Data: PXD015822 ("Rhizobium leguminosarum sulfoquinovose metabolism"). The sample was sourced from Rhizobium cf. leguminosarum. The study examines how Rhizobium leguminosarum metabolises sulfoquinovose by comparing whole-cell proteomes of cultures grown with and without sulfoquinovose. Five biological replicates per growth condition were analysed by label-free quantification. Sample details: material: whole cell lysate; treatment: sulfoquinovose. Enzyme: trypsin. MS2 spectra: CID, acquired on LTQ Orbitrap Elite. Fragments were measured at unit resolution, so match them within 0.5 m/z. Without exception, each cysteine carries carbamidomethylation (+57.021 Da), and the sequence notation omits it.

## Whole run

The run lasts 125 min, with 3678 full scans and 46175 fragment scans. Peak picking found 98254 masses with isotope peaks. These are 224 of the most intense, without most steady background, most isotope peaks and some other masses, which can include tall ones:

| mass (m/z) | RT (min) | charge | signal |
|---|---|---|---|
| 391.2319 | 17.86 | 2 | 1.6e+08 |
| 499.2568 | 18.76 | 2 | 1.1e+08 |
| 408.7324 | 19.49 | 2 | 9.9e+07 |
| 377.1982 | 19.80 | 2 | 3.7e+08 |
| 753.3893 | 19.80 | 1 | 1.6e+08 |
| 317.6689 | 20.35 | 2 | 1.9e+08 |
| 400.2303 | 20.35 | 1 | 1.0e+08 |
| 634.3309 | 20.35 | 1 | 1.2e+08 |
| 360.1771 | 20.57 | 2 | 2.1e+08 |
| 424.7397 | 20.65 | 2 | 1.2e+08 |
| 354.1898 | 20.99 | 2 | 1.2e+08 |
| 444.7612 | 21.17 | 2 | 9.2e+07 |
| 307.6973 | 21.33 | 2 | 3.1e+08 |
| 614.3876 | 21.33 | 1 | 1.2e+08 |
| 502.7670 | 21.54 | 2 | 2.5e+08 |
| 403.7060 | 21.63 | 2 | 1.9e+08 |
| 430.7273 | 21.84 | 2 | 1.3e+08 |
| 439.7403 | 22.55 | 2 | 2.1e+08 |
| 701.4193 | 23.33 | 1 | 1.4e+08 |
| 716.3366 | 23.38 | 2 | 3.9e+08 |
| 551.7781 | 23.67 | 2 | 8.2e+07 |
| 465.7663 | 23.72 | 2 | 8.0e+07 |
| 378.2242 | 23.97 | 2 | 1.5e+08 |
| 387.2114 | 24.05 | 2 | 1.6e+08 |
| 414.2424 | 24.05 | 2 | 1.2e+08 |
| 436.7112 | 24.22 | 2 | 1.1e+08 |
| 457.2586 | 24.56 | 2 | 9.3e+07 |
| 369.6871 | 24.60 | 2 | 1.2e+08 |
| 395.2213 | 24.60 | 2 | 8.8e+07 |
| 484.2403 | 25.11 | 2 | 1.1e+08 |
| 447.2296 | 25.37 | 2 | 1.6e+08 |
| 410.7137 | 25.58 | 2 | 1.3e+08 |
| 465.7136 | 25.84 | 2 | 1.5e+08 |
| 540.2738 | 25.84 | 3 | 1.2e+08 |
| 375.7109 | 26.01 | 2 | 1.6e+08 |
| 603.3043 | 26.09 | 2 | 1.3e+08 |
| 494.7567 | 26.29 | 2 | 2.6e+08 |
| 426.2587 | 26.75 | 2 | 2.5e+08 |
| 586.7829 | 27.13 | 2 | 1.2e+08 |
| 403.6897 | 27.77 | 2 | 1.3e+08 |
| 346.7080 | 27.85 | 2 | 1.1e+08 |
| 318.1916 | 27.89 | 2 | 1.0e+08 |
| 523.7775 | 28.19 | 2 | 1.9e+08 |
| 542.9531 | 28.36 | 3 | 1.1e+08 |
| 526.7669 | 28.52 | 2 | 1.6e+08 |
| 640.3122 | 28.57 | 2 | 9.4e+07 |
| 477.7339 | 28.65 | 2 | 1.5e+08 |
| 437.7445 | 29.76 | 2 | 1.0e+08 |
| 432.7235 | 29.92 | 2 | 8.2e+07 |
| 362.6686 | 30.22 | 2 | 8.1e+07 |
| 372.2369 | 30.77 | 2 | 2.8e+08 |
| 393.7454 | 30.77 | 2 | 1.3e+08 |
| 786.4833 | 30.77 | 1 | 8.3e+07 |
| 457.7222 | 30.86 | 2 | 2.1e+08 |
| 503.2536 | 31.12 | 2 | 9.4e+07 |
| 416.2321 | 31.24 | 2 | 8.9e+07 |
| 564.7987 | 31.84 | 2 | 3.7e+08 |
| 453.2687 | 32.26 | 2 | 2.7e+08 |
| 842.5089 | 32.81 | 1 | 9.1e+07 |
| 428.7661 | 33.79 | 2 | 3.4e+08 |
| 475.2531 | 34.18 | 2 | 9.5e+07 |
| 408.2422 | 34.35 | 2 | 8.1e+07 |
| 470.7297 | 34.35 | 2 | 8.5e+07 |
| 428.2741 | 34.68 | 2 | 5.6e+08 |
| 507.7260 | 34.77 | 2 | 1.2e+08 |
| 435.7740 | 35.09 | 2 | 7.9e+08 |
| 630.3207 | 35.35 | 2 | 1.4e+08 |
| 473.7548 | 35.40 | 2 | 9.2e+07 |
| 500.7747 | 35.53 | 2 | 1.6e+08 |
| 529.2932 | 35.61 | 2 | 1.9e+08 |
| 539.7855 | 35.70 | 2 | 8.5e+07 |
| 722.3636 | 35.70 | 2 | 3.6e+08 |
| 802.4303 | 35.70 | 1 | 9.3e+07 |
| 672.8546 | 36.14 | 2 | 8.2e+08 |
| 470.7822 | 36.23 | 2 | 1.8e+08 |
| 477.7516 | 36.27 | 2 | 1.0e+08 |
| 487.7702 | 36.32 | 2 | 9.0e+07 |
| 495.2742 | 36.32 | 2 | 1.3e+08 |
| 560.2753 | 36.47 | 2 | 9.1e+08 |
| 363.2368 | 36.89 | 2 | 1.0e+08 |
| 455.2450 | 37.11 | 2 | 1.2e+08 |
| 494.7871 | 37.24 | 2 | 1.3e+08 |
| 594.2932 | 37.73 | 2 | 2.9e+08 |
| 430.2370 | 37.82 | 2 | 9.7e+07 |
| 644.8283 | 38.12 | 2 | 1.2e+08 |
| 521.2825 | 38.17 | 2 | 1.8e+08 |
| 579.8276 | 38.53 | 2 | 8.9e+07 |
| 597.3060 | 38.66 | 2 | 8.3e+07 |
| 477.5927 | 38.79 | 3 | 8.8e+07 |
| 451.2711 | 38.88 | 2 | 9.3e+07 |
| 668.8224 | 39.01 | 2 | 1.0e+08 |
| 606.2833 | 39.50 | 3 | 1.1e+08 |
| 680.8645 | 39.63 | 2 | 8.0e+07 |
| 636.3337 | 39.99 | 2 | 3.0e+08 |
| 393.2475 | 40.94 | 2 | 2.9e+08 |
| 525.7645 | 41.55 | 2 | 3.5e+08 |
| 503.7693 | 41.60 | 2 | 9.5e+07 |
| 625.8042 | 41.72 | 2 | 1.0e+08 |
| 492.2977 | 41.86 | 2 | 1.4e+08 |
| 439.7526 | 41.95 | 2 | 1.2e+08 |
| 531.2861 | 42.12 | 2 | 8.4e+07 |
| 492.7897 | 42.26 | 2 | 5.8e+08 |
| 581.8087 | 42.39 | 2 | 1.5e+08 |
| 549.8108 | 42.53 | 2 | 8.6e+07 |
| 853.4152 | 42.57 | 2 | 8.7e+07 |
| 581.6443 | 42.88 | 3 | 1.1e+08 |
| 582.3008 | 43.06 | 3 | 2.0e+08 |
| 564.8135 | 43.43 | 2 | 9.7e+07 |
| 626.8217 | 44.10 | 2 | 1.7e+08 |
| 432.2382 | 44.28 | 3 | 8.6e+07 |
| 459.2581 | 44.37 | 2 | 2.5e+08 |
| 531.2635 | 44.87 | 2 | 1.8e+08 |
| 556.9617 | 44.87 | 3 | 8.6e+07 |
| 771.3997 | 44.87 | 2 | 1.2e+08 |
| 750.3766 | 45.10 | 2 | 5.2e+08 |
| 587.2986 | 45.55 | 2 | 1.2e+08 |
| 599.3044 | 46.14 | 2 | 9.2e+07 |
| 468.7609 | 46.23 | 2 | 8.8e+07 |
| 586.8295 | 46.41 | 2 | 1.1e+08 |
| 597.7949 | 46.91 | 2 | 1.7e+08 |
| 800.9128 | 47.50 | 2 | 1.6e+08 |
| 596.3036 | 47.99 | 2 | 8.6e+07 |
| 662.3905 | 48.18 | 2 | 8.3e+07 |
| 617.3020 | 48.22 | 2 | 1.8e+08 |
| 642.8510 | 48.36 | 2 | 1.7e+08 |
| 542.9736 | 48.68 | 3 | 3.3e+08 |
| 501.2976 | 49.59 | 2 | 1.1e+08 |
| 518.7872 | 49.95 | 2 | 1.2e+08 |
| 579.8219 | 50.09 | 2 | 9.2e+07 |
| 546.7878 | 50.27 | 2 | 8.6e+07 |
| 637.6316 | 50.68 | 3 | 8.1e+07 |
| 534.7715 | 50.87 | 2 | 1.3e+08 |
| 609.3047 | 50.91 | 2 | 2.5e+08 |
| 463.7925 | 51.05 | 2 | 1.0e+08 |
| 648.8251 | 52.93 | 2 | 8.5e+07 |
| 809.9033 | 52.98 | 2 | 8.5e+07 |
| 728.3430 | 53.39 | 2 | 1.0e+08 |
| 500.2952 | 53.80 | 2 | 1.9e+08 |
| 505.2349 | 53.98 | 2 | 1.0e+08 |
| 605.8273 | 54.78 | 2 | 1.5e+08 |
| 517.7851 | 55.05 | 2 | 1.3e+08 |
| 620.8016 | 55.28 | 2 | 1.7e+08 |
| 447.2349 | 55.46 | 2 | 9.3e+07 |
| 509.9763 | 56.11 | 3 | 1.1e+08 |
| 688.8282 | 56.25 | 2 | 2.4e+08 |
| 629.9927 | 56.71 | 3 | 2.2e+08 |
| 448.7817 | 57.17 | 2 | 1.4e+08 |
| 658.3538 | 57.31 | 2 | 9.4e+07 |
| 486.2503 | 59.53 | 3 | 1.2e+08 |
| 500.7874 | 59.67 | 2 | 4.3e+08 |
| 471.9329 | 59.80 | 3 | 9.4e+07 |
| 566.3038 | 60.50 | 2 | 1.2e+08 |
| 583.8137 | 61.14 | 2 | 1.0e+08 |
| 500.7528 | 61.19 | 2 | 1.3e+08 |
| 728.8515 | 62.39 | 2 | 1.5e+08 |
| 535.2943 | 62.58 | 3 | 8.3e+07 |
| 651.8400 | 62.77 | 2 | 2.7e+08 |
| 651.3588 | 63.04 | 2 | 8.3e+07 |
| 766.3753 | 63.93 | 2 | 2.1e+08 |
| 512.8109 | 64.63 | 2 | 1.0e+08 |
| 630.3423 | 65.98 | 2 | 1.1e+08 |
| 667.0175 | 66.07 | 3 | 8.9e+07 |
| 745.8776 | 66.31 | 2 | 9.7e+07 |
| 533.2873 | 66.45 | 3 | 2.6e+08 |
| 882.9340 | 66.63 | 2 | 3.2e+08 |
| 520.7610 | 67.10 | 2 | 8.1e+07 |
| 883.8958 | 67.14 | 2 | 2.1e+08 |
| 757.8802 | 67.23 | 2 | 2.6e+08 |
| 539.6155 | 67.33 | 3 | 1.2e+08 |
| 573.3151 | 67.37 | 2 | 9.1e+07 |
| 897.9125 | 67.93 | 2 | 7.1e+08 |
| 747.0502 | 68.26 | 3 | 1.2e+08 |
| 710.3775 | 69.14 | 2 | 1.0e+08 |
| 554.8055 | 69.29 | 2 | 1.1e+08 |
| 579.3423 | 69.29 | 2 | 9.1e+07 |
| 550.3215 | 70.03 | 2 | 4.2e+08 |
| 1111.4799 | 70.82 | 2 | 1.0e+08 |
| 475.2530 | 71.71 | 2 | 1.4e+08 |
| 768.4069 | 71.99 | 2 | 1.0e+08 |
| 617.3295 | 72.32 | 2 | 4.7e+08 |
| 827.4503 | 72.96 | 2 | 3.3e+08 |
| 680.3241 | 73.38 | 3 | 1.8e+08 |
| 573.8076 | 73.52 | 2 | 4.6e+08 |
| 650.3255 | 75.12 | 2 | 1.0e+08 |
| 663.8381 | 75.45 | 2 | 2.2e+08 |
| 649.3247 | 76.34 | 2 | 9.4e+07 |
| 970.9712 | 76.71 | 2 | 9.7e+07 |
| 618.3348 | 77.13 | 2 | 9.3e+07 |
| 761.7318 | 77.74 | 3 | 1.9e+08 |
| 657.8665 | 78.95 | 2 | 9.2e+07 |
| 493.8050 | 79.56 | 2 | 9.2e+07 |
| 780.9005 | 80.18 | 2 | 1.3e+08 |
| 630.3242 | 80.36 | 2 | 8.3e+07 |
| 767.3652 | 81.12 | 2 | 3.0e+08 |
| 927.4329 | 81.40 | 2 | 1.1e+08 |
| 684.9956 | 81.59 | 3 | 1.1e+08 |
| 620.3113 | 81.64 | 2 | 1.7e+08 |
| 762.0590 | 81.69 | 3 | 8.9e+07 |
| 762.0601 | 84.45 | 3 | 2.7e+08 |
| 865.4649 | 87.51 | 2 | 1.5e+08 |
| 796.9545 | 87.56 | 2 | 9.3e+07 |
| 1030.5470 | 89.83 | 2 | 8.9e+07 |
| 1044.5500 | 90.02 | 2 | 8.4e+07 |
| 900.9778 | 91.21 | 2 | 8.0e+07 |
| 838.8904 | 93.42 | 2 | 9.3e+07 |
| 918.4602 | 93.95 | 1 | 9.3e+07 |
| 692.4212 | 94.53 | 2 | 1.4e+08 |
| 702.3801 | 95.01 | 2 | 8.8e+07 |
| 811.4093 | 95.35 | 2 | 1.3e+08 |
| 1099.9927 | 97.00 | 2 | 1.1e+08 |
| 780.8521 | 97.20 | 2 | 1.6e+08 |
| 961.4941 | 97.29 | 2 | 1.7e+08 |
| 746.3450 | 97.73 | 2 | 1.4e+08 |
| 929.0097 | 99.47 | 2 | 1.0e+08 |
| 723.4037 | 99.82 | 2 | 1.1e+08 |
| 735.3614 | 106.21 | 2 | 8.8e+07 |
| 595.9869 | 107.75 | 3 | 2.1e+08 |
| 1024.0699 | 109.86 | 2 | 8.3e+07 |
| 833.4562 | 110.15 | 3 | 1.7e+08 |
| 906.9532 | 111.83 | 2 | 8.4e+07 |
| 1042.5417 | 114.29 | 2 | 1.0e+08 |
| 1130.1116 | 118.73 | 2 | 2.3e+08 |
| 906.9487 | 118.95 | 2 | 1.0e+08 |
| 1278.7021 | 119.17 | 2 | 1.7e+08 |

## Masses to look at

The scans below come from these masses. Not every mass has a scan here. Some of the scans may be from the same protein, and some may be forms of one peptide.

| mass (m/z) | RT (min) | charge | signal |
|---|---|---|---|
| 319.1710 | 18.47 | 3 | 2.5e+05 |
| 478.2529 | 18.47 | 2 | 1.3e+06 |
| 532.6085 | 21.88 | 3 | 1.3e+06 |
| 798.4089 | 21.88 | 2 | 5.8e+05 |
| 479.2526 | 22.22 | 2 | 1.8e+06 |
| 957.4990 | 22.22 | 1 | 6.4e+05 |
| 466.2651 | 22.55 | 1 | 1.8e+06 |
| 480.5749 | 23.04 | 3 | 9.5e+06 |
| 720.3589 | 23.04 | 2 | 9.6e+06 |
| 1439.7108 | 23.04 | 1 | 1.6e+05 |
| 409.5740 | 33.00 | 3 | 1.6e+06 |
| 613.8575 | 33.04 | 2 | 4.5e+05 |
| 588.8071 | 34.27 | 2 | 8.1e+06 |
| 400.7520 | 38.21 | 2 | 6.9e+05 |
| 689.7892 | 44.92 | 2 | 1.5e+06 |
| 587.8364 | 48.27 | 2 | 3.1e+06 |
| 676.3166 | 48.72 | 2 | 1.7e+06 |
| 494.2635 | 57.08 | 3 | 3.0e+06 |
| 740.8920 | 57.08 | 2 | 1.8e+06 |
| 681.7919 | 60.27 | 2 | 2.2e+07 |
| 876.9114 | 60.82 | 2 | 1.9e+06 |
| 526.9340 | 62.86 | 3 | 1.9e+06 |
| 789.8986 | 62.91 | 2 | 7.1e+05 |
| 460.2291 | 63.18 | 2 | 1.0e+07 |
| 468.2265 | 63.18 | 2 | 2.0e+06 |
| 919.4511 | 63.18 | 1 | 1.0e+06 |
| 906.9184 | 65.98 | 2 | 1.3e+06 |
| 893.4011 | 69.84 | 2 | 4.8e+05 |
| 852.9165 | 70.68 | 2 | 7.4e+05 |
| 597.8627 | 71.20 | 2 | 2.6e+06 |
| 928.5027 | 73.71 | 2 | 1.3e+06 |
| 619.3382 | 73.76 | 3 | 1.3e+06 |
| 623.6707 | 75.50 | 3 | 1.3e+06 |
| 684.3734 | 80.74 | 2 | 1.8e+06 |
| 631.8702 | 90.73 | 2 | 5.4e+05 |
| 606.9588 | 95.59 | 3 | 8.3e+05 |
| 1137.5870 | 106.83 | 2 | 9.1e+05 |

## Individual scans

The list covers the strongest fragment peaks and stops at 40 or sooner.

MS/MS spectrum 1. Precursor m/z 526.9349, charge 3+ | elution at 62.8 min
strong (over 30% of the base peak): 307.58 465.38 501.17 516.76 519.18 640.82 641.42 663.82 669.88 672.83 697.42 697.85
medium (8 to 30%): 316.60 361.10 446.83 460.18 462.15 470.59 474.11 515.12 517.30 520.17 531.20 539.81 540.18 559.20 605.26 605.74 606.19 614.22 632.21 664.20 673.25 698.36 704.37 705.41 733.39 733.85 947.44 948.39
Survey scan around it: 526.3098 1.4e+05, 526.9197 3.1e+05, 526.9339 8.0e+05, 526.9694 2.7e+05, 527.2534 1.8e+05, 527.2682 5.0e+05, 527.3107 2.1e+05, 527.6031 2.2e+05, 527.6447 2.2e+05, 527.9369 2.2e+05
Sequence: YADFHVTLLGTEGR [strong]
Source protein: DsbA family protein (HLI17_11195, A0A7Y2W563, Rhizobium laguerreae)
Peak identities: y3 361.10 | y4 462.15 | b8-H2O²⁺ 465.38 | b8²⁺ 474.11 | y5 519.18 | y5 13C 520.17 | b9²⁺ 531.20 | b10²⁺ 559.20 | y6-H2O 614.22 | y6 632.21 | y12²⁺ 672.83 | b6 733.39 | b8 947.44 | b8 13C 948.39

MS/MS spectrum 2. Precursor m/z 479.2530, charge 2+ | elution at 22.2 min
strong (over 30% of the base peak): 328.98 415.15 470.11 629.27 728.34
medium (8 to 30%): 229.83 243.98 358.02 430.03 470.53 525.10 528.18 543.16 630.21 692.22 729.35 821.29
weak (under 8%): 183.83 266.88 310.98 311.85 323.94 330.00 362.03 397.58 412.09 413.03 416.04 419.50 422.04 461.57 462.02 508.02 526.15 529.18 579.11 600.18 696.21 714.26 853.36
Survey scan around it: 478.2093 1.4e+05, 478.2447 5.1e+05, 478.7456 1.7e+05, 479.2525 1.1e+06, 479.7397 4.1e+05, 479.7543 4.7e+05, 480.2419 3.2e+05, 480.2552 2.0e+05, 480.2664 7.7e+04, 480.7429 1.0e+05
Sequence: NDVTLGNPK [very strong]
Source protein: DsbA family protein (HLI17_11195, A0A7Y2W563, Rhizobium laguerreae)
Peak identities: b2 229.83 | y2 243.98 | b3-H2O 310.98 | b3 328.98 | y3 358.02 | b4-H2O 412.09 | b4-NH3 413.03 | y4 415.15 | y4 13C 416.04 | y8²⁺ 422.04 | b4 430.03 | prec-H2O²⁺ 470.11 | b5-H2O 525.10 | y5 528.18 | y5 13C 529.18 | b5 543.16 | b6 600.18 | y6 629.27 | y6 13C 630.21 | b7-H2O 696.21 | b7 714.26 | y7 728.34 | y7 13C 729.35

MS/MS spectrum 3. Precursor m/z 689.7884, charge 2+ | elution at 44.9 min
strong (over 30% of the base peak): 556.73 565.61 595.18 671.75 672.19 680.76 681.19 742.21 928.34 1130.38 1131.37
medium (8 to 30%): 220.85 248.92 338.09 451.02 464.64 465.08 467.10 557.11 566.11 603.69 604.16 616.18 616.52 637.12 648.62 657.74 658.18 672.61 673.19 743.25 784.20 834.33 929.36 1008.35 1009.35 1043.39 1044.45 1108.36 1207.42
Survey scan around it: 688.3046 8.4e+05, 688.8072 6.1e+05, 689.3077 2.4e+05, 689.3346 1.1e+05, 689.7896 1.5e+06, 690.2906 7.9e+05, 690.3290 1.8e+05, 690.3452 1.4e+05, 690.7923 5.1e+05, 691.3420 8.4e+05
Sequence: FTSDWM(ox)QEYR [very strong]
Source protein: Ketol-acid reductoisomerase (NADP(+)) (ilvC, A0A179BGN2, Rhizobium leguminosarum)
Peak identities: b2 248.92 | y2 338.09 | b4 451.02 | y6²⁺ 464.64 | y3 467.10 | y8²⁺ 565.61 | y4 595.18 | y9²⁺ 616.18 | b5 637.12 | prec-H2O²⁺ 680.76 | y5 742.21 | y5 13C 743.25 | b6 784.20 | y6 928.34 | y6 13C 929.36 | y7 1043.39 | y7 13C 1044.45 | y8 1130.38 | y8 13C 1131.37

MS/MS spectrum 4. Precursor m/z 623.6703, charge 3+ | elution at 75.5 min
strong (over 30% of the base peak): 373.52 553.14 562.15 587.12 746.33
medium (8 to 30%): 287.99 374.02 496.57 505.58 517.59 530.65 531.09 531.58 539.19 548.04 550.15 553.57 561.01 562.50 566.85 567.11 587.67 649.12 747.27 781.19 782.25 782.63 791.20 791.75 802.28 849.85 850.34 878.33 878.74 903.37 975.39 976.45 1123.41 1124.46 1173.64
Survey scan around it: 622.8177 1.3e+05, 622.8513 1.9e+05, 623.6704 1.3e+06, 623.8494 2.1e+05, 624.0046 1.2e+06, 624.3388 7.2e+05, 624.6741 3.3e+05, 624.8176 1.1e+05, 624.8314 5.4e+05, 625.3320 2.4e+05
Sequence: IGPYNHVLGTAPVFDLR [very strong]
Source protein: Agmatinase (speB, A0A7Y2R8C4, Rhizobium laguerreae)
Peak identities: y2 287.99 | y6²⁺ 373.52 | b10-H2O²⁺ 517.59 | y4 550.15 | b11-H2O²⁺ 553.14 | b11²⁺ 562.15 | y15³⁺ 567.11 | y5 649.12 | y6 746.33 | y6 13C 747.27 | b7 781.19 | b15-H2O²⁺ 782.25 | b15²⁺ 791.20 | y15²⁺ 850.34 | y16²⁺ 878.33 | y9 975.39 | b11 1123.41 | b11 13C 1124.46

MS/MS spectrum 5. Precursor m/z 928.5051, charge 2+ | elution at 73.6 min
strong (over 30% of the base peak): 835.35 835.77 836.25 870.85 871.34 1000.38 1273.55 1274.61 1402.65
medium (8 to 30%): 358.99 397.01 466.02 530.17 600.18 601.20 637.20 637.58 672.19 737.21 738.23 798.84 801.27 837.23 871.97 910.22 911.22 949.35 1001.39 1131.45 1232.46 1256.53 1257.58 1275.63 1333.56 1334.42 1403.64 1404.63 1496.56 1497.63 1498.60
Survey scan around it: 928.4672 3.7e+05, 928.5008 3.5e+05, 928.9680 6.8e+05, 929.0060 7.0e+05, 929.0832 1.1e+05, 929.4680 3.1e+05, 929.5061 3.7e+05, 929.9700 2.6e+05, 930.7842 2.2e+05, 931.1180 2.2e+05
Sequence: DAPAVEPLNIVHGALPSR [very strong]
Source protein: Ribonuclease R (rnr, A0A7Y2R2J9, Rhizobium laguerreae)
Peak identities: y3 358.99 | y6 600.18 | y12²⁺ 637.20 | y7 737.21 | y7 13C 738.23 | y16²⁺ 835.35 | y17²⁺ 870.85 | y9 949.35 | b12 1256.53 | b12 13C 1257.58 | y12 1273.55 | y12 13C 1274.61 | y13 1402.65 | y13 13C 1403.64 | b15 1497.63 | b15 13C 1498.60

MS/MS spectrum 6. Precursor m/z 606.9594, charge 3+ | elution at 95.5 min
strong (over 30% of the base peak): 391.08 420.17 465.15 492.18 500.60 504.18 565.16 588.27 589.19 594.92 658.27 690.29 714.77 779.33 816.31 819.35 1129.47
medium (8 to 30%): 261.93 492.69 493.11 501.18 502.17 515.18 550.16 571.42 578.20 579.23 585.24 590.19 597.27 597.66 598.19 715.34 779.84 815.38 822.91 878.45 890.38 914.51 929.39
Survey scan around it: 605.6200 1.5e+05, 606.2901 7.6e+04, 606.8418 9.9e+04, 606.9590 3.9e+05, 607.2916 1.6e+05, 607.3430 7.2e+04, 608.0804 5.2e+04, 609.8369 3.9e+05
Sequence: unidentified

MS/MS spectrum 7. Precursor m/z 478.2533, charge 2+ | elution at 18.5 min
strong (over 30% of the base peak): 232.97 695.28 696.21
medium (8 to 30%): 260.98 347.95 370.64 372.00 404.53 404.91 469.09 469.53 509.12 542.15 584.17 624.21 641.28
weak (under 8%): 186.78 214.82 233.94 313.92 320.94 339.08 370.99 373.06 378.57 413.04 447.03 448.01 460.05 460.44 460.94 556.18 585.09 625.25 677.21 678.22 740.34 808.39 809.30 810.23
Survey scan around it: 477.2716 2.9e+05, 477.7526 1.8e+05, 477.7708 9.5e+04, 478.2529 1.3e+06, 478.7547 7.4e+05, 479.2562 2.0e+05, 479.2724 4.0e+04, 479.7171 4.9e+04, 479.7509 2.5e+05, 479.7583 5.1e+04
Sequence: FIADHPQK [very strong]
Source protein: Ribonuclease R (rnr, A0A7Y2R2J9, Rhizobium laguerreae)
Peak identities: a2 232.97 | b2 260.98 | y6²⁺ 347.95 | y3 372.00 | y3 13C 373.06 | y7²⁺ 404.53 | b4 447.03 | prec-H2O²⁺ 469.09 | y4 509.12 | a5 556.18 | b5 584.17 | b5 13C 585.09 | y5 624.21 | y5 13C 625.25 | y6-H2O 677.21 | y6-NH3 678.22 | y6 695.28 | y6 13C 696.21 | y7 808.39 | b7 809.30 | b7 13C 810.23

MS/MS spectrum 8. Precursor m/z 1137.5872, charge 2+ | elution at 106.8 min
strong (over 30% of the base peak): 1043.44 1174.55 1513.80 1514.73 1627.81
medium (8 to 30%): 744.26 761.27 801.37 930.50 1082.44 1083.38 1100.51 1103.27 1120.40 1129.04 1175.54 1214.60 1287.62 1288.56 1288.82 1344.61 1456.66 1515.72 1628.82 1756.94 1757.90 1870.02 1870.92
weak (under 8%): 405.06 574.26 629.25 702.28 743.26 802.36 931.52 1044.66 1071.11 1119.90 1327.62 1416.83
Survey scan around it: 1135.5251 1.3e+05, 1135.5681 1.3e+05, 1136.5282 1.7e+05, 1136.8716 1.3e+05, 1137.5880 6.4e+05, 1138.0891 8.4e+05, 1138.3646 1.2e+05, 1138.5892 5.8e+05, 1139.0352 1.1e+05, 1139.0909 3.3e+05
Sequence: QYLIENPEIMLEVQDALQK [moderate] / QYLLENPEIMLEVQDALQK [very weak]
Leucine and isoleucine cannot be told apart here.
Source protein: DsbA family protein (HLI17_11195, A0A7Y2W563, Rhizobium laguerreae)
Peak identities, assuming the first: b3 405.06 | y5 574.26 | b5-H2O 629.25 | y6 702.28 | b6-H2O 743.26 | b6-NH3 744.26 | b6 761.27 | y7 801.37 | y7 13C 802.36 | y8 930.50 | y8 13C 931.52 | y9 1043.44 | b9-H2O 1082.44 | b9 1100.51 | y10 1174.55 | y10 13C 1175.54 | b10-NH3 1214.60 | y11 1287.62 | y11 13C 1288.56 | b11-NH3 1327.62 | b11 1344.61 | y12 1416.83 | b12-NH3 1456.66 | y13 1513.80 | y13 13C 1514.73 | y14 1627.81 | y14 13C 1628.82 | y15 1756.94 | y16 1870.02 | y16 13C 1870.92

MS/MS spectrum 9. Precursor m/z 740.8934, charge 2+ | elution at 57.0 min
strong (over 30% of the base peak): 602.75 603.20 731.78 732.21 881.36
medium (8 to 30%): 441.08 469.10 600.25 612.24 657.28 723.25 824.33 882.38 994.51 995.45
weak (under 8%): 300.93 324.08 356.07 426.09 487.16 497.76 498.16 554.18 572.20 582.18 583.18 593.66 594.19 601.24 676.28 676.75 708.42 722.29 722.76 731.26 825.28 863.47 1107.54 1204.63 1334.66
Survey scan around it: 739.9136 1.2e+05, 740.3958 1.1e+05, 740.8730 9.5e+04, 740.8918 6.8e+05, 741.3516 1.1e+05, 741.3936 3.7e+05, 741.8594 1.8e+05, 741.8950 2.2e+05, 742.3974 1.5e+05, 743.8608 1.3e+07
Sequence: EFPILGPDSVAAHK [very strong]
Source protein: DsbA family protein (HLI17_11195, A0A7Y2W563, Rhizobium laguerreae)
Peak identities: b3-H2O 356.07 | y4 426.09 | y9²⁺ 441.08 | b4-H2O 469.10 | b4 487.16 | y10²⁺ 497.76 | y11²⁺ 554.18 | a5 572.20 | b5-H2O 582.18 | b5-H2O 13C 583.18 | b5 600.25 | b5 13C 601.24 | y12²⁺ 602.75 | y6 612.24 | b6 657.28 | y13²⁺ 676.28 | prec-H2O²⁺ 731.78 | y8 824.33 | y8 13C 825.28 | y9-H2O 863.47 | y9 881.36 | y9 13C 882.38 | y10 994.51 | y10 13C 995.45 | y11 1107.54 | y12 1204.63

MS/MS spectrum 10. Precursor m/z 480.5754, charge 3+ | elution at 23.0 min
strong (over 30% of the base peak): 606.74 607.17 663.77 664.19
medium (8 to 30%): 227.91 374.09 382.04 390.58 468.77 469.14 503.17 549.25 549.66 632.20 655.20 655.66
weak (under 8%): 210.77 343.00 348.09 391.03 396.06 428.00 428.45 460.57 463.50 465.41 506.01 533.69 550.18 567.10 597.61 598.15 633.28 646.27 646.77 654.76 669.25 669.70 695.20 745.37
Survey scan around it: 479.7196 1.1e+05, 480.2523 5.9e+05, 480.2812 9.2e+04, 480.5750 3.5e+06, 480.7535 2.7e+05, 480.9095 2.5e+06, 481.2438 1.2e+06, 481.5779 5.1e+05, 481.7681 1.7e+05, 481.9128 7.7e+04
Sequence: LNDSHQIEEVGAK [very strong]
Source protein: Ketol-acid reductoisomerase (NADP(+)) (ilvC, A0A179BGN2, Rhizobium leguminosarum)
Peak identities: b2 227.91 | b3 343.00 | b6²⁺ 348.09 | y4 374.09 | b8²⁺ 469.14 | y5 503.17 | b9²⁺ 533.69 | y10²⁺ 549.25 | b5 567.10 | y11²⁺ 606.74 | y6 632.20 | y6 13C 633.28 | y12-NH3²⁺ or y12-H2O²⁺ 655.20 | y12²⁺ 663.77 | b6 695.20 | y7 745.37

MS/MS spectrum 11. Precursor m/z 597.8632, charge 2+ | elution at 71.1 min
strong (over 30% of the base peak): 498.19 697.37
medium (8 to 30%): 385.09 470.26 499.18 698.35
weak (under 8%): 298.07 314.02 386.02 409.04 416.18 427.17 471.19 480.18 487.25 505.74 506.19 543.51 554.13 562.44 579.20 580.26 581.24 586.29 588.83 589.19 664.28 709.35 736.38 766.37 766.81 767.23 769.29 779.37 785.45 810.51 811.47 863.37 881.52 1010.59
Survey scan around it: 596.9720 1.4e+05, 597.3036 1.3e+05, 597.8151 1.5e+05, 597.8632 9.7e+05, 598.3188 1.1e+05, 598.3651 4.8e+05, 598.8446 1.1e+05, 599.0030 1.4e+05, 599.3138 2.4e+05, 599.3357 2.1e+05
Sequence: LAEAIPLAGALR [very strong]
Source protein: Ribonuclease R (rnr, A0A7Y2R2J9, Rhizobium laguerreae)
Peak identities: b3 314.02 | b4 385.09 | b4 13C 386.02 | y4 416.18 | a5 470.26 | b5-H2O 480.18 | y5 487.25 | b5 498.19 | b5 13C 499.18 | y10²⁺ 505.74 | prec-H2O²⁺ 588.83 | y7 697.37 | y7 13C 698.35 | b8 779.37 | y8 810.51 | y8 13C 811.47 | y9 881.52 | y10 1010.59

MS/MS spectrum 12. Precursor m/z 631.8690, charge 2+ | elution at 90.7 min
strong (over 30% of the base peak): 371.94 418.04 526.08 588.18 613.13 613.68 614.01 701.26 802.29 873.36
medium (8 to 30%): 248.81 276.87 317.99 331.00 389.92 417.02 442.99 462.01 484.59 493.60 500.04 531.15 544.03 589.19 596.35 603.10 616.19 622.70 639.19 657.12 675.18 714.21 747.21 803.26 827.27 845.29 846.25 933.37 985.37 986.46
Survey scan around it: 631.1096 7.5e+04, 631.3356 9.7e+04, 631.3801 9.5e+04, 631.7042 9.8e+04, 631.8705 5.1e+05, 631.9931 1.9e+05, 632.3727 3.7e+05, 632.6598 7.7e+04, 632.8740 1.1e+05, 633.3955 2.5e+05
Sequence: EFLATLGISLAK [very strong]
Source protein: Ribonuclease R (rnr, A0A7Y2R2J9, Rhizobium laguerreae)
Peak identities: b2 276.87 | y3 331.00 | b3-H2O 371.94 | b3 389.92 | y4 418.04 | b4-H2O 442.99 | y10²⁺ 493.60 | y5 531.15 | b5-H2O 544.03 | y6 588.18 | y6 13C 589.19 | prec-H2O²⁺ 622.70 | b6-H2O 657.12 | b6 675.18 | y7 701.26 | b7-H2O 714.21 | y8 802.29 | y8 13C 803.26 | b8-H2O 827.27 | b8 845.29 | y9 873.36 | y10 986.46

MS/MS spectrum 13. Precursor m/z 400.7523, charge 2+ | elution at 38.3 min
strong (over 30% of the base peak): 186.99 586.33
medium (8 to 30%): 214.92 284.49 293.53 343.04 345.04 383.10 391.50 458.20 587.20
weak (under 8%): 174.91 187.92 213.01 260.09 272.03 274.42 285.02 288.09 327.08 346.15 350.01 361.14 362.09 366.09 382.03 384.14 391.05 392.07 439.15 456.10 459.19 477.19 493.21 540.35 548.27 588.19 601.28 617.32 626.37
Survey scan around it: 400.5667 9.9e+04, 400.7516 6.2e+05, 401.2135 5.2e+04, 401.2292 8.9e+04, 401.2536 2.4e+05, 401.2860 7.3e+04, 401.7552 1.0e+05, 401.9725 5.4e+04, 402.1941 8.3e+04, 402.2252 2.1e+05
Sequence: TIQIGIR [strong] / TIQLGLR [very weak]
Leucine and isoleucine cannot be told apart here.
Source protein: Agmatinase (speB, A0A7Y2R8C4, Rhizobium laguerreae)
Peak identities, assuming the first: y1 174.91 | a2 186.99 | b2 214.92 | y2 288.09 | y5²⁺ 293.53 | y3-H2O 327.08 | b3 343.04 | y3 345.04 | prec-H2O²⁺ 391.50 | b4-NH3 439.15 | b4 456.10 | y4 458.20 | y4 13C 459.19 | y5 586.33 | y5 13C 587.20 | b6 626.37

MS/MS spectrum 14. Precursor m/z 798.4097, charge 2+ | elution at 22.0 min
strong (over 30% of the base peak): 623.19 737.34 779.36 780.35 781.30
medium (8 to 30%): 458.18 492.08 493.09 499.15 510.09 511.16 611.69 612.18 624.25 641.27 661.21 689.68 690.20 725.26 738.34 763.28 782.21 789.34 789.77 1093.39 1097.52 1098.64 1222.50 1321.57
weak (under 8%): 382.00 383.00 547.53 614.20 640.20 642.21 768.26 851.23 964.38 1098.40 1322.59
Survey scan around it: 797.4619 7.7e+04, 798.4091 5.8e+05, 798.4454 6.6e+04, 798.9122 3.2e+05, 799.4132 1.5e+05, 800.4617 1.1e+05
Compared with scan 10, the neutral mass is about 156.10 Da heavier. Shifted by that mass, divided by the ion's charge: that scan's b3 to 499.15 (b4 here), b6 to 851.23 (b7 here), b8²⁺ to 547.53 (b9²⁺ here), b9²⁺ to 611.69 (b10²⁺ here).
Sequence: RLNDSHQIEEVGAK [very strong]
Source protein: Ketol-acid reductoisomerase (NADP(+)) (ilvC, A0A179BGN2, Rhizobium leguminosarum)
Peak identities: b4 499.15 | b9²⁺ 547.53 | b10²⁺ 611.69 | y6-H2O 614.20 | b13²⁺ 725.26 | prec-H2O²⁺ 789.34 | b7 851.23 | b8 964.38 | b9 1093.39 | y10 1097.52 | y10 13C 1098.40 | b10 1222.50 | b11 1321.57 | b11 13C 1322.59

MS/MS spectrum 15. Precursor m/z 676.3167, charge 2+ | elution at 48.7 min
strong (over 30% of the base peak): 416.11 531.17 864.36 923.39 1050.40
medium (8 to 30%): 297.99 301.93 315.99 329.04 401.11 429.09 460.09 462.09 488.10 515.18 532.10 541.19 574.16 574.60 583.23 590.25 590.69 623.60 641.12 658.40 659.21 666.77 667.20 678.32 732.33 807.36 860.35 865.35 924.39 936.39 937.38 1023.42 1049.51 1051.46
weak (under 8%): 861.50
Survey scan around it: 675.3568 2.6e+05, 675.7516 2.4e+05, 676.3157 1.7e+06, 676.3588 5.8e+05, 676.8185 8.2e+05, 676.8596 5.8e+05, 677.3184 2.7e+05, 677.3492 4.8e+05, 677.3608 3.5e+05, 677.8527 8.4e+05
Sequence: TAEWGEYVSGPR [very strong]
Source protein: Ketol-acid reductoisomerase (NADP(+)) (ilvC, A0A179BGN2, Rhizobium leguminosarum)
Peak identities: b3 301.93 | y3 329.04 | y4 416.11 | a4 460.09 | b4 488.10 | y5 515.18 | y10²⁺ 590.25 | prec-H2O²⁺ 667.20 | y6 678.32 | y7 807.36 | y8 864.36 | y8 13C 865.35 | b8 936.39 | b9 1023.42 | y9 1050.40 | y9 13C 1051.46

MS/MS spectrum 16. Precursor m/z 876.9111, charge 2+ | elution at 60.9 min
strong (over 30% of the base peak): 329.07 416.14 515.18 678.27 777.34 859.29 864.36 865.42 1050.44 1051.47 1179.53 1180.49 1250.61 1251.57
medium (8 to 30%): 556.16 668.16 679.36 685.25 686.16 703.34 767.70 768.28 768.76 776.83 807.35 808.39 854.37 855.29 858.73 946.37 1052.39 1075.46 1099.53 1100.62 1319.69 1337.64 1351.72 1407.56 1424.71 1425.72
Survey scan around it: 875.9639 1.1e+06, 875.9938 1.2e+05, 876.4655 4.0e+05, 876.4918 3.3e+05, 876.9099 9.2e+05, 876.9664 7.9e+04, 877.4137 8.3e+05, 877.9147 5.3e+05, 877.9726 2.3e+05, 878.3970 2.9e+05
Relative to scan 15, this peptide measures about 401.19 Da heavier. Recurring here: that scan's y3, y4, y5, y6, y7, y8 and y9. Moved by the same mass: that scan's b3 to 703.34 (b7 here), b8 to 1337.64 (b12 here), b9 to 1424.71 (b13 here).
Sequence: SISNTAEWGEYVSGPR [very strong]
Source protein: Ketol-acid reductoisomerase (NADP(+)) (ilvC, A0A179BGN2, Rhizobium leguminosarum)
Peak identities: y3 329.07 | y4 416.14 | y5 515.18 | b6-H2O 556.16 | y6 678.27 | b7-H2O 685.25 | b7 703.34 | y14²⁺ 777.34 | y7 807.35 | y7 13C 808.39 | y8 864.36 | y8 13C 865.42 | b9 946.37 | y9 1050.44 | y9 13C 1051.47 | b10 1075.46 | y10 1179.53 | y10 13C 1180.49 | y11 1250.61 | y11 13C 1251.57 | b12 1337.64 | y12 1351.72 | b13-NH3 1407.56 | b13 1424.71 | b13 13C 1425.72

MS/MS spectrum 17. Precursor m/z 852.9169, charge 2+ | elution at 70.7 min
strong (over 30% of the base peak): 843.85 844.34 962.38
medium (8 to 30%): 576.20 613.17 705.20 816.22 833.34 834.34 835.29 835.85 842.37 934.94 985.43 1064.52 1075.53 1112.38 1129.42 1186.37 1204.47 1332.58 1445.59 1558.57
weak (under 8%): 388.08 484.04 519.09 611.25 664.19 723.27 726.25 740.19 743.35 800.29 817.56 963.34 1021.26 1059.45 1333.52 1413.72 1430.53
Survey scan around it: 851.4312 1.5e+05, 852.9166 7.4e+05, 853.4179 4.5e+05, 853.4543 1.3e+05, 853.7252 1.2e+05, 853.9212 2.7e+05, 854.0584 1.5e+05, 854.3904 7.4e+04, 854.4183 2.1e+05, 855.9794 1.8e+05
Sequence: QMLQELEQEGMLQK [very strong]
Source protein: Ribonuclease R (rnr, A0A7Y2R2J9, Rhizobium laguerreae)
Peak identities: y3 388.08 | b4-NH3 484.04 | y4 519.09 | y5 576.20 | b5-NH3 613.17 | y6 705.20 | y12²⁺ 723.27 | b6-NH3 726.25 | b6 743.35 | y7-NH3 816.22 | y7 833.34 | prec-H2O²⁺ 843.85 | y8 962.38 | y8 13C 963.34 | y9 1075.53 | b9-NH3 1112.38 | b9 1129.42 | b10 1186.37 | y10 1204.47 | y11 1332.58 | y11 13C 1333.52 | b12 1430.53 | y12 1445.59 | b13 1558.57

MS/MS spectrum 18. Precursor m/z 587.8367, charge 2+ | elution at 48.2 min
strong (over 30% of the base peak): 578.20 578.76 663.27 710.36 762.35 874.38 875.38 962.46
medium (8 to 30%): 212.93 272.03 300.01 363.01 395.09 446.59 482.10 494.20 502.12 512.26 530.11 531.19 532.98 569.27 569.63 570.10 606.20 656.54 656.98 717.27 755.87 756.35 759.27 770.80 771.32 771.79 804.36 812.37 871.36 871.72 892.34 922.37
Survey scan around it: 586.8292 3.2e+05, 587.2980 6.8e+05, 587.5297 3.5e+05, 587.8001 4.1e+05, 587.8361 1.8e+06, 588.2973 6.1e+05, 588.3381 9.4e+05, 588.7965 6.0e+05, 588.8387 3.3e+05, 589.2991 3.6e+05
Sequence: VLSIVGSVGSEK [very strong]
Source protein: Ribonuclease R (rnr, A0A7Y2R2J9, Rhizobium laguerreae)
Peak identities: b3 300.01 | y3 363.01 | b5-H2O 494.20 | b5 512.26 | b6 569.27 | prec-H2O²⁺ 578.76 | y6 606.20 | y7 663.27 | y8 762.35 | b9 812.37 | y9 875.38 | y10 962.46

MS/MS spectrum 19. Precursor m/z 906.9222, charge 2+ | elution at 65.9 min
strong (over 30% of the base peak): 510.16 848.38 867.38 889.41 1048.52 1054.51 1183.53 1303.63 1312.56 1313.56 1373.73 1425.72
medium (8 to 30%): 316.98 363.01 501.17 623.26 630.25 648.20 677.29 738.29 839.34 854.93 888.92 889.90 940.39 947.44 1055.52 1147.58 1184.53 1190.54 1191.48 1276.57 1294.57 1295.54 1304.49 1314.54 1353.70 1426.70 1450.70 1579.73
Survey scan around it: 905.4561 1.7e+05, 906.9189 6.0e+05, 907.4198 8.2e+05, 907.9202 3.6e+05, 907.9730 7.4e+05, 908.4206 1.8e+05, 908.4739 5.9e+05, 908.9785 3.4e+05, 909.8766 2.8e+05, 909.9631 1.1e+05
Sequence: ANMAIEENTTDIFESK [very strong]
Source protein: DsbA family protein (HLI17_11195, A0A7Y2W563, Rhizobium laguerreae)
Peak identities: b3 316.98 | y3 363.01 | b5 501.17 | y4 510.16 | y5 623.26 | b6 630.25 | y6 738.29 | y7 839.34 | y8 940.39 | y9 1054.51 | y9 13C 1055.52 | y10 1183.53 | y10 13C 1184.53 | b11 1190.54 | y11-H2O 1294.57 | y11-H2O 13C 1295.54 | b12 1303.63 | b12 13C 1304.49 | y11 1312.56 | y11 13C 1313.56 | y12 1425.72 | y12 13C 1426.70 | b13 1450.70 | b14 1579.73

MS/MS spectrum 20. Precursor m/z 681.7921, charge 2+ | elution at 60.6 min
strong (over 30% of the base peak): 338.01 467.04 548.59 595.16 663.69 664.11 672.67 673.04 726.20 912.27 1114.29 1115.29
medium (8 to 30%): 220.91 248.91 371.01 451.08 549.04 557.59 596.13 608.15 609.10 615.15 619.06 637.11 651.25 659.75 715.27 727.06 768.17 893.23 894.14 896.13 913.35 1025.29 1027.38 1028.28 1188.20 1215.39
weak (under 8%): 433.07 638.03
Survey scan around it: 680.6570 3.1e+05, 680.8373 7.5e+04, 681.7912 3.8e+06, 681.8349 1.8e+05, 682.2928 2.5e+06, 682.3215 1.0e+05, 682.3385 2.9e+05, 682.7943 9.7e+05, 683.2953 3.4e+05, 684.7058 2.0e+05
Against scan 3, the neutral mass is about 15.99 Da lighter. Recurring here: scan 3's b2, b4, b5, y2, y3 and y4. Moved by the same mass: scan 3's b6 to 768.17, y5 to 726.20, y6 to 912.27, y7 to 1027.38, y8 to 1114.29.
Sequence: FTSDWMQEYR [very strong]
Source protein: Ketol-acid reductoisomerase (NADP(+)) (ilvC, A0A179BGN2, Rhizobium leguminosarum)
Peak identities: a2 220.91 | b2 248.91 | y2 338.01 | b4-H2O 433.07 | b4 451.08 | y3 467.04 | y8²⁺ 557.59 | y4 595.16 | y4 13C 596.13 | y9²⁺ 608.15 | b5-H2O 619.06 | b5 637.11 | b5 13C 638.03 | prec-H2O²⁺ 672.67 | y5 726.20 | y5 13C 727.06 | b6 768.17 | b7 896.13 | y6 912.27 | y6 13C 913.35 | b8 1025.29 | y7 1027.38 | y7 13C 1028.28 | y8 1114.29 | y8 13C 1115.29 | b9 1188.20 | y9 1215.39

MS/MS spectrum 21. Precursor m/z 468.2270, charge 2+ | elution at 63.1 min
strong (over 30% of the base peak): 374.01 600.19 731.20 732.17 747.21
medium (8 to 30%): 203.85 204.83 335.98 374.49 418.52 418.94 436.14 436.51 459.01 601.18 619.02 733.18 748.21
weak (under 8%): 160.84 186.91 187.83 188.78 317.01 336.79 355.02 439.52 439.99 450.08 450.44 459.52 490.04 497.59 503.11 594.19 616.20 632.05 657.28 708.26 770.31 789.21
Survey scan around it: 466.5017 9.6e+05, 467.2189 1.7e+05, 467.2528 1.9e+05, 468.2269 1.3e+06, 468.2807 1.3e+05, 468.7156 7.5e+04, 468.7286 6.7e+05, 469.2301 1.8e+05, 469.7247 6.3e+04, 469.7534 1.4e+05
Sequence: GMM(ox)PWIGK [moderate] / GM(ox)MPWIGK [very weak]
The fragments leave the site open.
Source protein: Ketol-acid reductoisomerase (NADP(+)) (ilvC, A0A179BGN2, Rhizobium leguminosarum)
Peak identities, assuming the first: a2 160.84 | y2-NH3 186.91 | y2 203.85 | y3 317.01 | b3 335.98 | y6²⁺ 374.01 | y7²⁺ 439.52 | prec-H2O²⁺ 459.01 | y4 503.11 | y5 600.19 | y5 13C 601.18 | b5 619.02 | y6 747.21 | y6 13C 748.21 | b7 789.21

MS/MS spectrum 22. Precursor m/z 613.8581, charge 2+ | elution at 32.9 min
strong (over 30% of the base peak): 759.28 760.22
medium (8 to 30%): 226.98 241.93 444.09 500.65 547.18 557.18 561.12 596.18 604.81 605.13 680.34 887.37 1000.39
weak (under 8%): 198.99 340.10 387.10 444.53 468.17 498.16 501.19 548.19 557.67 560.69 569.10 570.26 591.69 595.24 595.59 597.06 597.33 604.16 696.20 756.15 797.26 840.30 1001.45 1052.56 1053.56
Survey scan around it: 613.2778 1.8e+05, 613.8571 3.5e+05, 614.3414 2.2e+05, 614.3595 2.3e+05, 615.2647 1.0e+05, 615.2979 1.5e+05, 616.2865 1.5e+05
Sequence: ILLKPDGTVDR [very strong]
Source protein: Ribonuclease R (rnr, A0A7Y2R2J9, Rhizobium laguerreae)
Peak identities: a2 198.99 | b2 226.98 | b3 340.10 | y8²⁺ 444.09 | b4 468.17 | y9²⁺ 500.65 | y5 547.18 | y5 13C 548.19 | y10²⁺ 557.18 | prec-H2O²⁺ 604.81 | b6 680.34 | y7 759.28 | y7 13C 760.22 | y8 887.37 | y9 1000.39 | y9 13C 1001.45 | b10 1052.56 | b10 13C 1053.56

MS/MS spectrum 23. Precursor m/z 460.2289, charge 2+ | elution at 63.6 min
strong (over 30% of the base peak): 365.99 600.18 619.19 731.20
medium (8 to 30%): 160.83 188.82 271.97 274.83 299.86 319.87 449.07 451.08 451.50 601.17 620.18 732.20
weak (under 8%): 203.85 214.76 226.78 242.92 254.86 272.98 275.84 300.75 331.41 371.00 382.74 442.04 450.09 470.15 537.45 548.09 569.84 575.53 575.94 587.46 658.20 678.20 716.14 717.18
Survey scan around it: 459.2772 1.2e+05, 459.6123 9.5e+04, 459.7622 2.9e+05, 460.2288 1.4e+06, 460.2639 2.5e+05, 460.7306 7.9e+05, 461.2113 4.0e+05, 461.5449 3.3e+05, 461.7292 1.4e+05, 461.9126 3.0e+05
Sequence: GMMPWIGK [strong]
Source protein: Ketol-acid reductoisomerase (NADP(+)) (ilvC, A0A179BGN2, Rhizobium leguminosarum)
Peak identities: a2 160.83 | b2 188.82 | y2 203.85 | b3 319.87 | y6²⁺ 365.99 | prec-H2O²⁺ 451.08 | y5 600.18 | y5 13C 601.17 | b6 716.14 | b6 13C 717.18 | y6 731.20 | y6 13C 732.20

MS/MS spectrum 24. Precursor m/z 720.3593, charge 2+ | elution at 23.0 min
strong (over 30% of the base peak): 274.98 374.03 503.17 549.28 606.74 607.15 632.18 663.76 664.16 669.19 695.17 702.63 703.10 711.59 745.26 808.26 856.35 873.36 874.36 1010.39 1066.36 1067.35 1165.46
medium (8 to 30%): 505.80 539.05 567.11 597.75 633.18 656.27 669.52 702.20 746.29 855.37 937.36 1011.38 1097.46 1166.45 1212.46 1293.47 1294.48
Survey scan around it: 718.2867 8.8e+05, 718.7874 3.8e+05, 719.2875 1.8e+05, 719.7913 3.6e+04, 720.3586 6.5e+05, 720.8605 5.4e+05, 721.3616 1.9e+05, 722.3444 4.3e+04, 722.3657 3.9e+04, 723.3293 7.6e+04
The same neutral mass as scan 10, at another charge and at about the same time. Recurring here: that scan's b6, y4, y5, y6, y7, y10²⁺, y11²⁺ and y12²⁺.
Sequence: LNDSHQIEEVGAK [very strong]
Source protein: Ketol-acid reductoisomerase (NADP(+)) (ilvC, A0A179BGN2, Rhizobium leguminosarum)
Peak identities: y3 274.98 | y4 374.03 | y5 503.17 | y9²⁺ 505.80 | a5 539.05 | y10²⁺ 549.28 | b5 567.11 | y11-H2O²⁺ 597.75 | y11²⁺ 606.74 | y6 632.18 | y6 13C 633.18 | y12²⁺ 663.76 | b6 695.17 | prec-H2O²⁺ 711.59 | y7 745.26 | y7 13C 746.29 | b7 808.26 | y8-H2O 855.37 | y8 873.36 | y8 13C 874.36 | b8 937.36 | y9 1010.39 | y9 13C 1011.38 | b9 1066.36 | b9 13C 1067.35 | y10 1097.46 | b10 1165.46 | b10 13C 1166.45 | y11 1212.46 | b12 1293.47 | b12 13C 1294.48

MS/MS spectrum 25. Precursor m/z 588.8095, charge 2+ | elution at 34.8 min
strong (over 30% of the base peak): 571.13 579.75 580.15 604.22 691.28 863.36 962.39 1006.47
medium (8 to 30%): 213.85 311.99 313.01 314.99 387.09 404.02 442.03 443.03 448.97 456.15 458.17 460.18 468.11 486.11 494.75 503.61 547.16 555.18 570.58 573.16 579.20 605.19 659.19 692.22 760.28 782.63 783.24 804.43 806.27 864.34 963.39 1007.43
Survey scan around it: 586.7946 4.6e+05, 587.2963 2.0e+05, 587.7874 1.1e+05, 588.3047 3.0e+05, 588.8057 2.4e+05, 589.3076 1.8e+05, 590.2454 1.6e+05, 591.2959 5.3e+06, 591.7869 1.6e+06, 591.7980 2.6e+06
Sequence: VASDLSGSLTAR [strong]
Source protein: ABC transporter ATP-binding protein (A4A59_01245, A0A154ILY4, Rhizobium leguminosarum)
Peak identities: a5 458.17 | y4 460.18 | b5-H2O 468.11 | b5 486.11 | y10²⁺ 503.61 | y5 547.16 | b6-H2O 555.18 | b6 573.16 | prec-H2O²⁺ 579.75 | y6 604.22 | y6 13C 605.19 | y7 691.28 | y7 13C 692.22 | y8 804.43 | y10 1006.47 | y10 13C 1007.43

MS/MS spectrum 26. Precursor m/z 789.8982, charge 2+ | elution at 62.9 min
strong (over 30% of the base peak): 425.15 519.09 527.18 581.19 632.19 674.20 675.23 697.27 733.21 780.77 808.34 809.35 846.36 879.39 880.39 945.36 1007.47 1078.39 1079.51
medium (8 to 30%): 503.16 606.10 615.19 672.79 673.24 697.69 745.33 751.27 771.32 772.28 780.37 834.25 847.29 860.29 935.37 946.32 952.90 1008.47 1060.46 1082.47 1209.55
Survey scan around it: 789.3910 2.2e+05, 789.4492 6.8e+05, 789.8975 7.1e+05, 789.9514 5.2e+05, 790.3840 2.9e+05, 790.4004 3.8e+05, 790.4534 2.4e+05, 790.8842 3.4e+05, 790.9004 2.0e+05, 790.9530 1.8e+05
Same neutral mass as scan 1, at another charge and at about the same time. The peaks in common include scan 1's b6, y5, y6 and y12²⁺.
Sequence: YADFHVTLLGTEGR [very strong]
Source protein: DsbA family protein (HLI17_11195, A0A7Y2W563, Rhizobium laguerreae)
Peak identities: y5 519.09 | a5 606.10 | y6-NH3 or y11²⁺ 615.19 | y6 632.19 | y12²⁺ 672.79 | b12²⁺ 674.20 | b6 733.21 | y7 745.33 | prec-H2O²⁺ 780.77 | b7 834.25 | y8 846.36 | y8 13C 847.29 | y9 945.36 | y9 13C 946.32 | b9 1060.46 | y10 1082.47

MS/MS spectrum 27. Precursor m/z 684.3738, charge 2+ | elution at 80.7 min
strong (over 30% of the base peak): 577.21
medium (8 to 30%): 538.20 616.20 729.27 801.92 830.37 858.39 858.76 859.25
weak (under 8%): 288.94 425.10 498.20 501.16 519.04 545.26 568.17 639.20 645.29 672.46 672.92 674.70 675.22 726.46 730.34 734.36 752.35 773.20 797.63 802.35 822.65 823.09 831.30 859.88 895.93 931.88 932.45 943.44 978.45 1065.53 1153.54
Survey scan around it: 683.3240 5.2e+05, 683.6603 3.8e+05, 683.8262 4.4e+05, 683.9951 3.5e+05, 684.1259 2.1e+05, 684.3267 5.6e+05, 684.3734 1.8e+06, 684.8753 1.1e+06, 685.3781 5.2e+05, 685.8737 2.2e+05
Sequence: DVPLITIDPADAK [very strong]
Source protein: Ribonuclease R (rnr, A0A7Y2R2J9, Rhizobium laguerreae)
Peak identities: b4 425.10 | y5 501.16 | b5 538.20 | y11²⁺ 577.21 | y6 616.20 | b6 639.20 | y7 729.27 | y7 13C 730.34 | b7-H2O 734.36 | b7 752.35 | y8 830.37 | y8 13C 831.30 | y9 943.44 | y11 1153.54

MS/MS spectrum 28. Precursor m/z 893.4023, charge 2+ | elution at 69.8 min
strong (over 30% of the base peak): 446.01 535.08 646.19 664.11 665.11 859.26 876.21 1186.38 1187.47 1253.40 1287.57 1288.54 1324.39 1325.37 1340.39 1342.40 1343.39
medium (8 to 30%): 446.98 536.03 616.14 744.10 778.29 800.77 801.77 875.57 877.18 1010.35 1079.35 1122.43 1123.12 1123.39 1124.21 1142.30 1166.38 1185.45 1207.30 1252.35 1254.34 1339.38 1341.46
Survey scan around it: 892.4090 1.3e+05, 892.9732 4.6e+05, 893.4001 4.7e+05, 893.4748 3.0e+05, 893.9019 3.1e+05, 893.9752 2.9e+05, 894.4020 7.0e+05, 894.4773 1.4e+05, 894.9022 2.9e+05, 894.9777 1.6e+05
Sequence: ADLFSSSDDALECTVR [weak] / ADLFSSSDDAIECTVR [weak]
Leucine and isoleucine cannot be told apart here.
Source protein: Transcriptional activator HlyU (ELI19_08025, A0ABD7PQD6, Rhizobium leguminosarum)
Peak identities, assuming the first: y4 535.08 | y4 13C 536.03 | y5 664.11 | b11 1122.43 | y11 1252.35 | y12 1339.38

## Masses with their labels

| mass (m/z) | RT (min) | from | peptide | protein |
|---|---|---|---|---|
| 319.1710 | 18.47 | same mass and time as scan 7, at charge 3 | FIADHPQK | rnr |
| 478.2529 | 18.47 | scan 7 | FIADHPQK | rnr |
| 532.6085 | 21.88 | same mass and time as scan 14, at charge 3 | RLNDSHQIEEVGAK | ilvC |
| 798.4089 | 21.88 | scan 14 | RLNDSHQIEEVGAK | ilvC |
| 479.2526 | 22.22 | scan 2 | NDVTLGNPK | DsbA family protein (A0A7Y2W563) |
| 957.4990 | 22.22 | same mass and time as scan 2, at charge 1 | NDVTLGNPK | DsbA family protein (A0A7Y2W563) |
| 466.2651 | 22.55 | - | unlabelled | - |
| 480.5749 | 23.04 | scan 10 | LNDSHQIEEVGAK | ilvC |
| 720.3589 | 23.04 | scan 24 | LNDSHQIEEVGAK | ilvC |
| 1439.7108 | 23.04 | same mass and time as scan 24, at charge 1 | LNDSHQIEEVGAK | ilvC |
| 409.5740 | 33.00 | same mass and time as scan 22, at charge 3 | ILLKPDGTVDR | rnr |
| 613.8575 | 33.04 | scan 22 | ILLKPDGTVDR | rnr |
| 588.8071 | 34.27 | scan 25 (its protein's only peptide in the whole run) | VASDLSGSLTAR | ABC transporter ATP-binding protein (A0A154ILY4) (rests on one peptide) |
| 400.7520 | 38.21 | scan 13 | TIQIGIR | speB |
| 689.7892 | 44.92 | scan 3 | FTSDWM(ox)QEYR | ilvC |
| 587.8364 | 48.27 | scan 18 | VLSIVGSVGSEK | rnr |
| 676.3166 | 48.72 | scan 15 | TAEWGEYVSGPR | ilvC |
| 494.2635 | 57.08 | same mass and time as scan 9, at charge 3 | EFPILGPDSVAAHK | DsbA family protein (A0A7Y2W563) |
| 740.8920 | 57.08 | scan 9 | EFPILGPDSVAAHK | DsbA family protein (A0A7Y2W563) |
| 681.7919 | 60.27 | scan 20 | FTSDWMQEYR | ilvC |
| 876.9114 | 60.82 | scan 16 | SISNTAEWGEYVSGPR | ilvC |
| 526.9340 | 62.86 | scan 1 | YADFHVTLLGTEGR | DsbA family protein (A0A7Y2W563) |
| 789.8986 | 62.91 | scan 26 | YADFHVTLLGTEGR | DsbA family protein (A0A7Y2W563) |
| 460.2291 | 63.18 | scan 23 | GMMPWIGK | ilvC |
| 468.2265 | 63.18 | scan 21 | GMM(ox)PWIGK (site uncertain) | ilvC |
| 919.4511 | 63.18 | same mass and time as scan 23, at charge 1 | GMMPWIGK | ilvC |
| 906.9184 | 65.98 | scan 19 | ANMAIEENTTDIFESK | DsbA family protein (A0A7Y2W563) |
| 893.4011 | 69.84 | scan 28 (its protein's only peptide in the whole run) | ADLFSSSDDALECTVR (I or L uncertain) | Transcriptional activator HlyU (A0ABD7PQD6) (rests on one peptide) |
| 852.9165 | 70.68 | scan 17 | QMLQELEQEGMLQK | rnr |
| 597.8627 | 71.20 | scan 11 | LAEAIPLAGALR | rnr |
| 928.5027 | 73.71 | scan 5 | DAPAVEPLNIVHGALPSR | rnr |
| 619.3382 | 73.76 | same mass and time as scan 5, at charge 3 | DAPAVEPLNIVHGALPSR | rnr |
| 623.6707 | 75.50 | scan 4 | IGPYNHVLGTAPVFDLR | speB |
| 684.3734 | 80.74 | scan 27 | DVPLITIDPADAK | rnr |
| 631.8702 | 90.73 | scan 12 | EFLATLGISLAK | rnr |
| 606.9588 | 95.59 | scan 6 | unlabelled | - |
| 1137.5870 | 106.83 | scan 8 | QYLIENPEIMLEVQDALQK (I or L uncertain) | DsbA family protein (A0A7Y2W563) |

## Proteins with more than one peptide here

- Scans 1, 2, 8, 9, 19 and 26: 5 peptides of DsbA family protein (HLI17_11195, A0A7Y2W563, Rhizobium laguerreae). These scans cover residues 40-58, 68-92, 131-144 and 157-170 of its 252 residues.
- Scans 3, 10, 14, 15, 16, 20, 21, 23 and 24: 6 peptides of Ketol-acid reductoisomerase (NADP(+)) (ilvC, A0A179BGN2, Rhizobium leguminosarum). These scans cover residues 250-265, 287-296, 307-320 and 323-330 of its 339 residues.
- Scans 4 and 13: 2 peptides of Agmatinase (speB, A0A7Y2R8C4, Rhizobium laguerreae). These scans cover residues 102-118 and 217-223 of its 351 residues.
- Scans 5, 7, 11, 12, 17, 18, 22 and 27: 8 peptides of Ribonuclease R (rnr, A0A7Y2R2J9, Rhizobium laguerreae). These scans cover residues 25-42, 48-55, 77-90, 247-258, 298-310, 472-482, 535-546 and 738-749 of its 790 residues.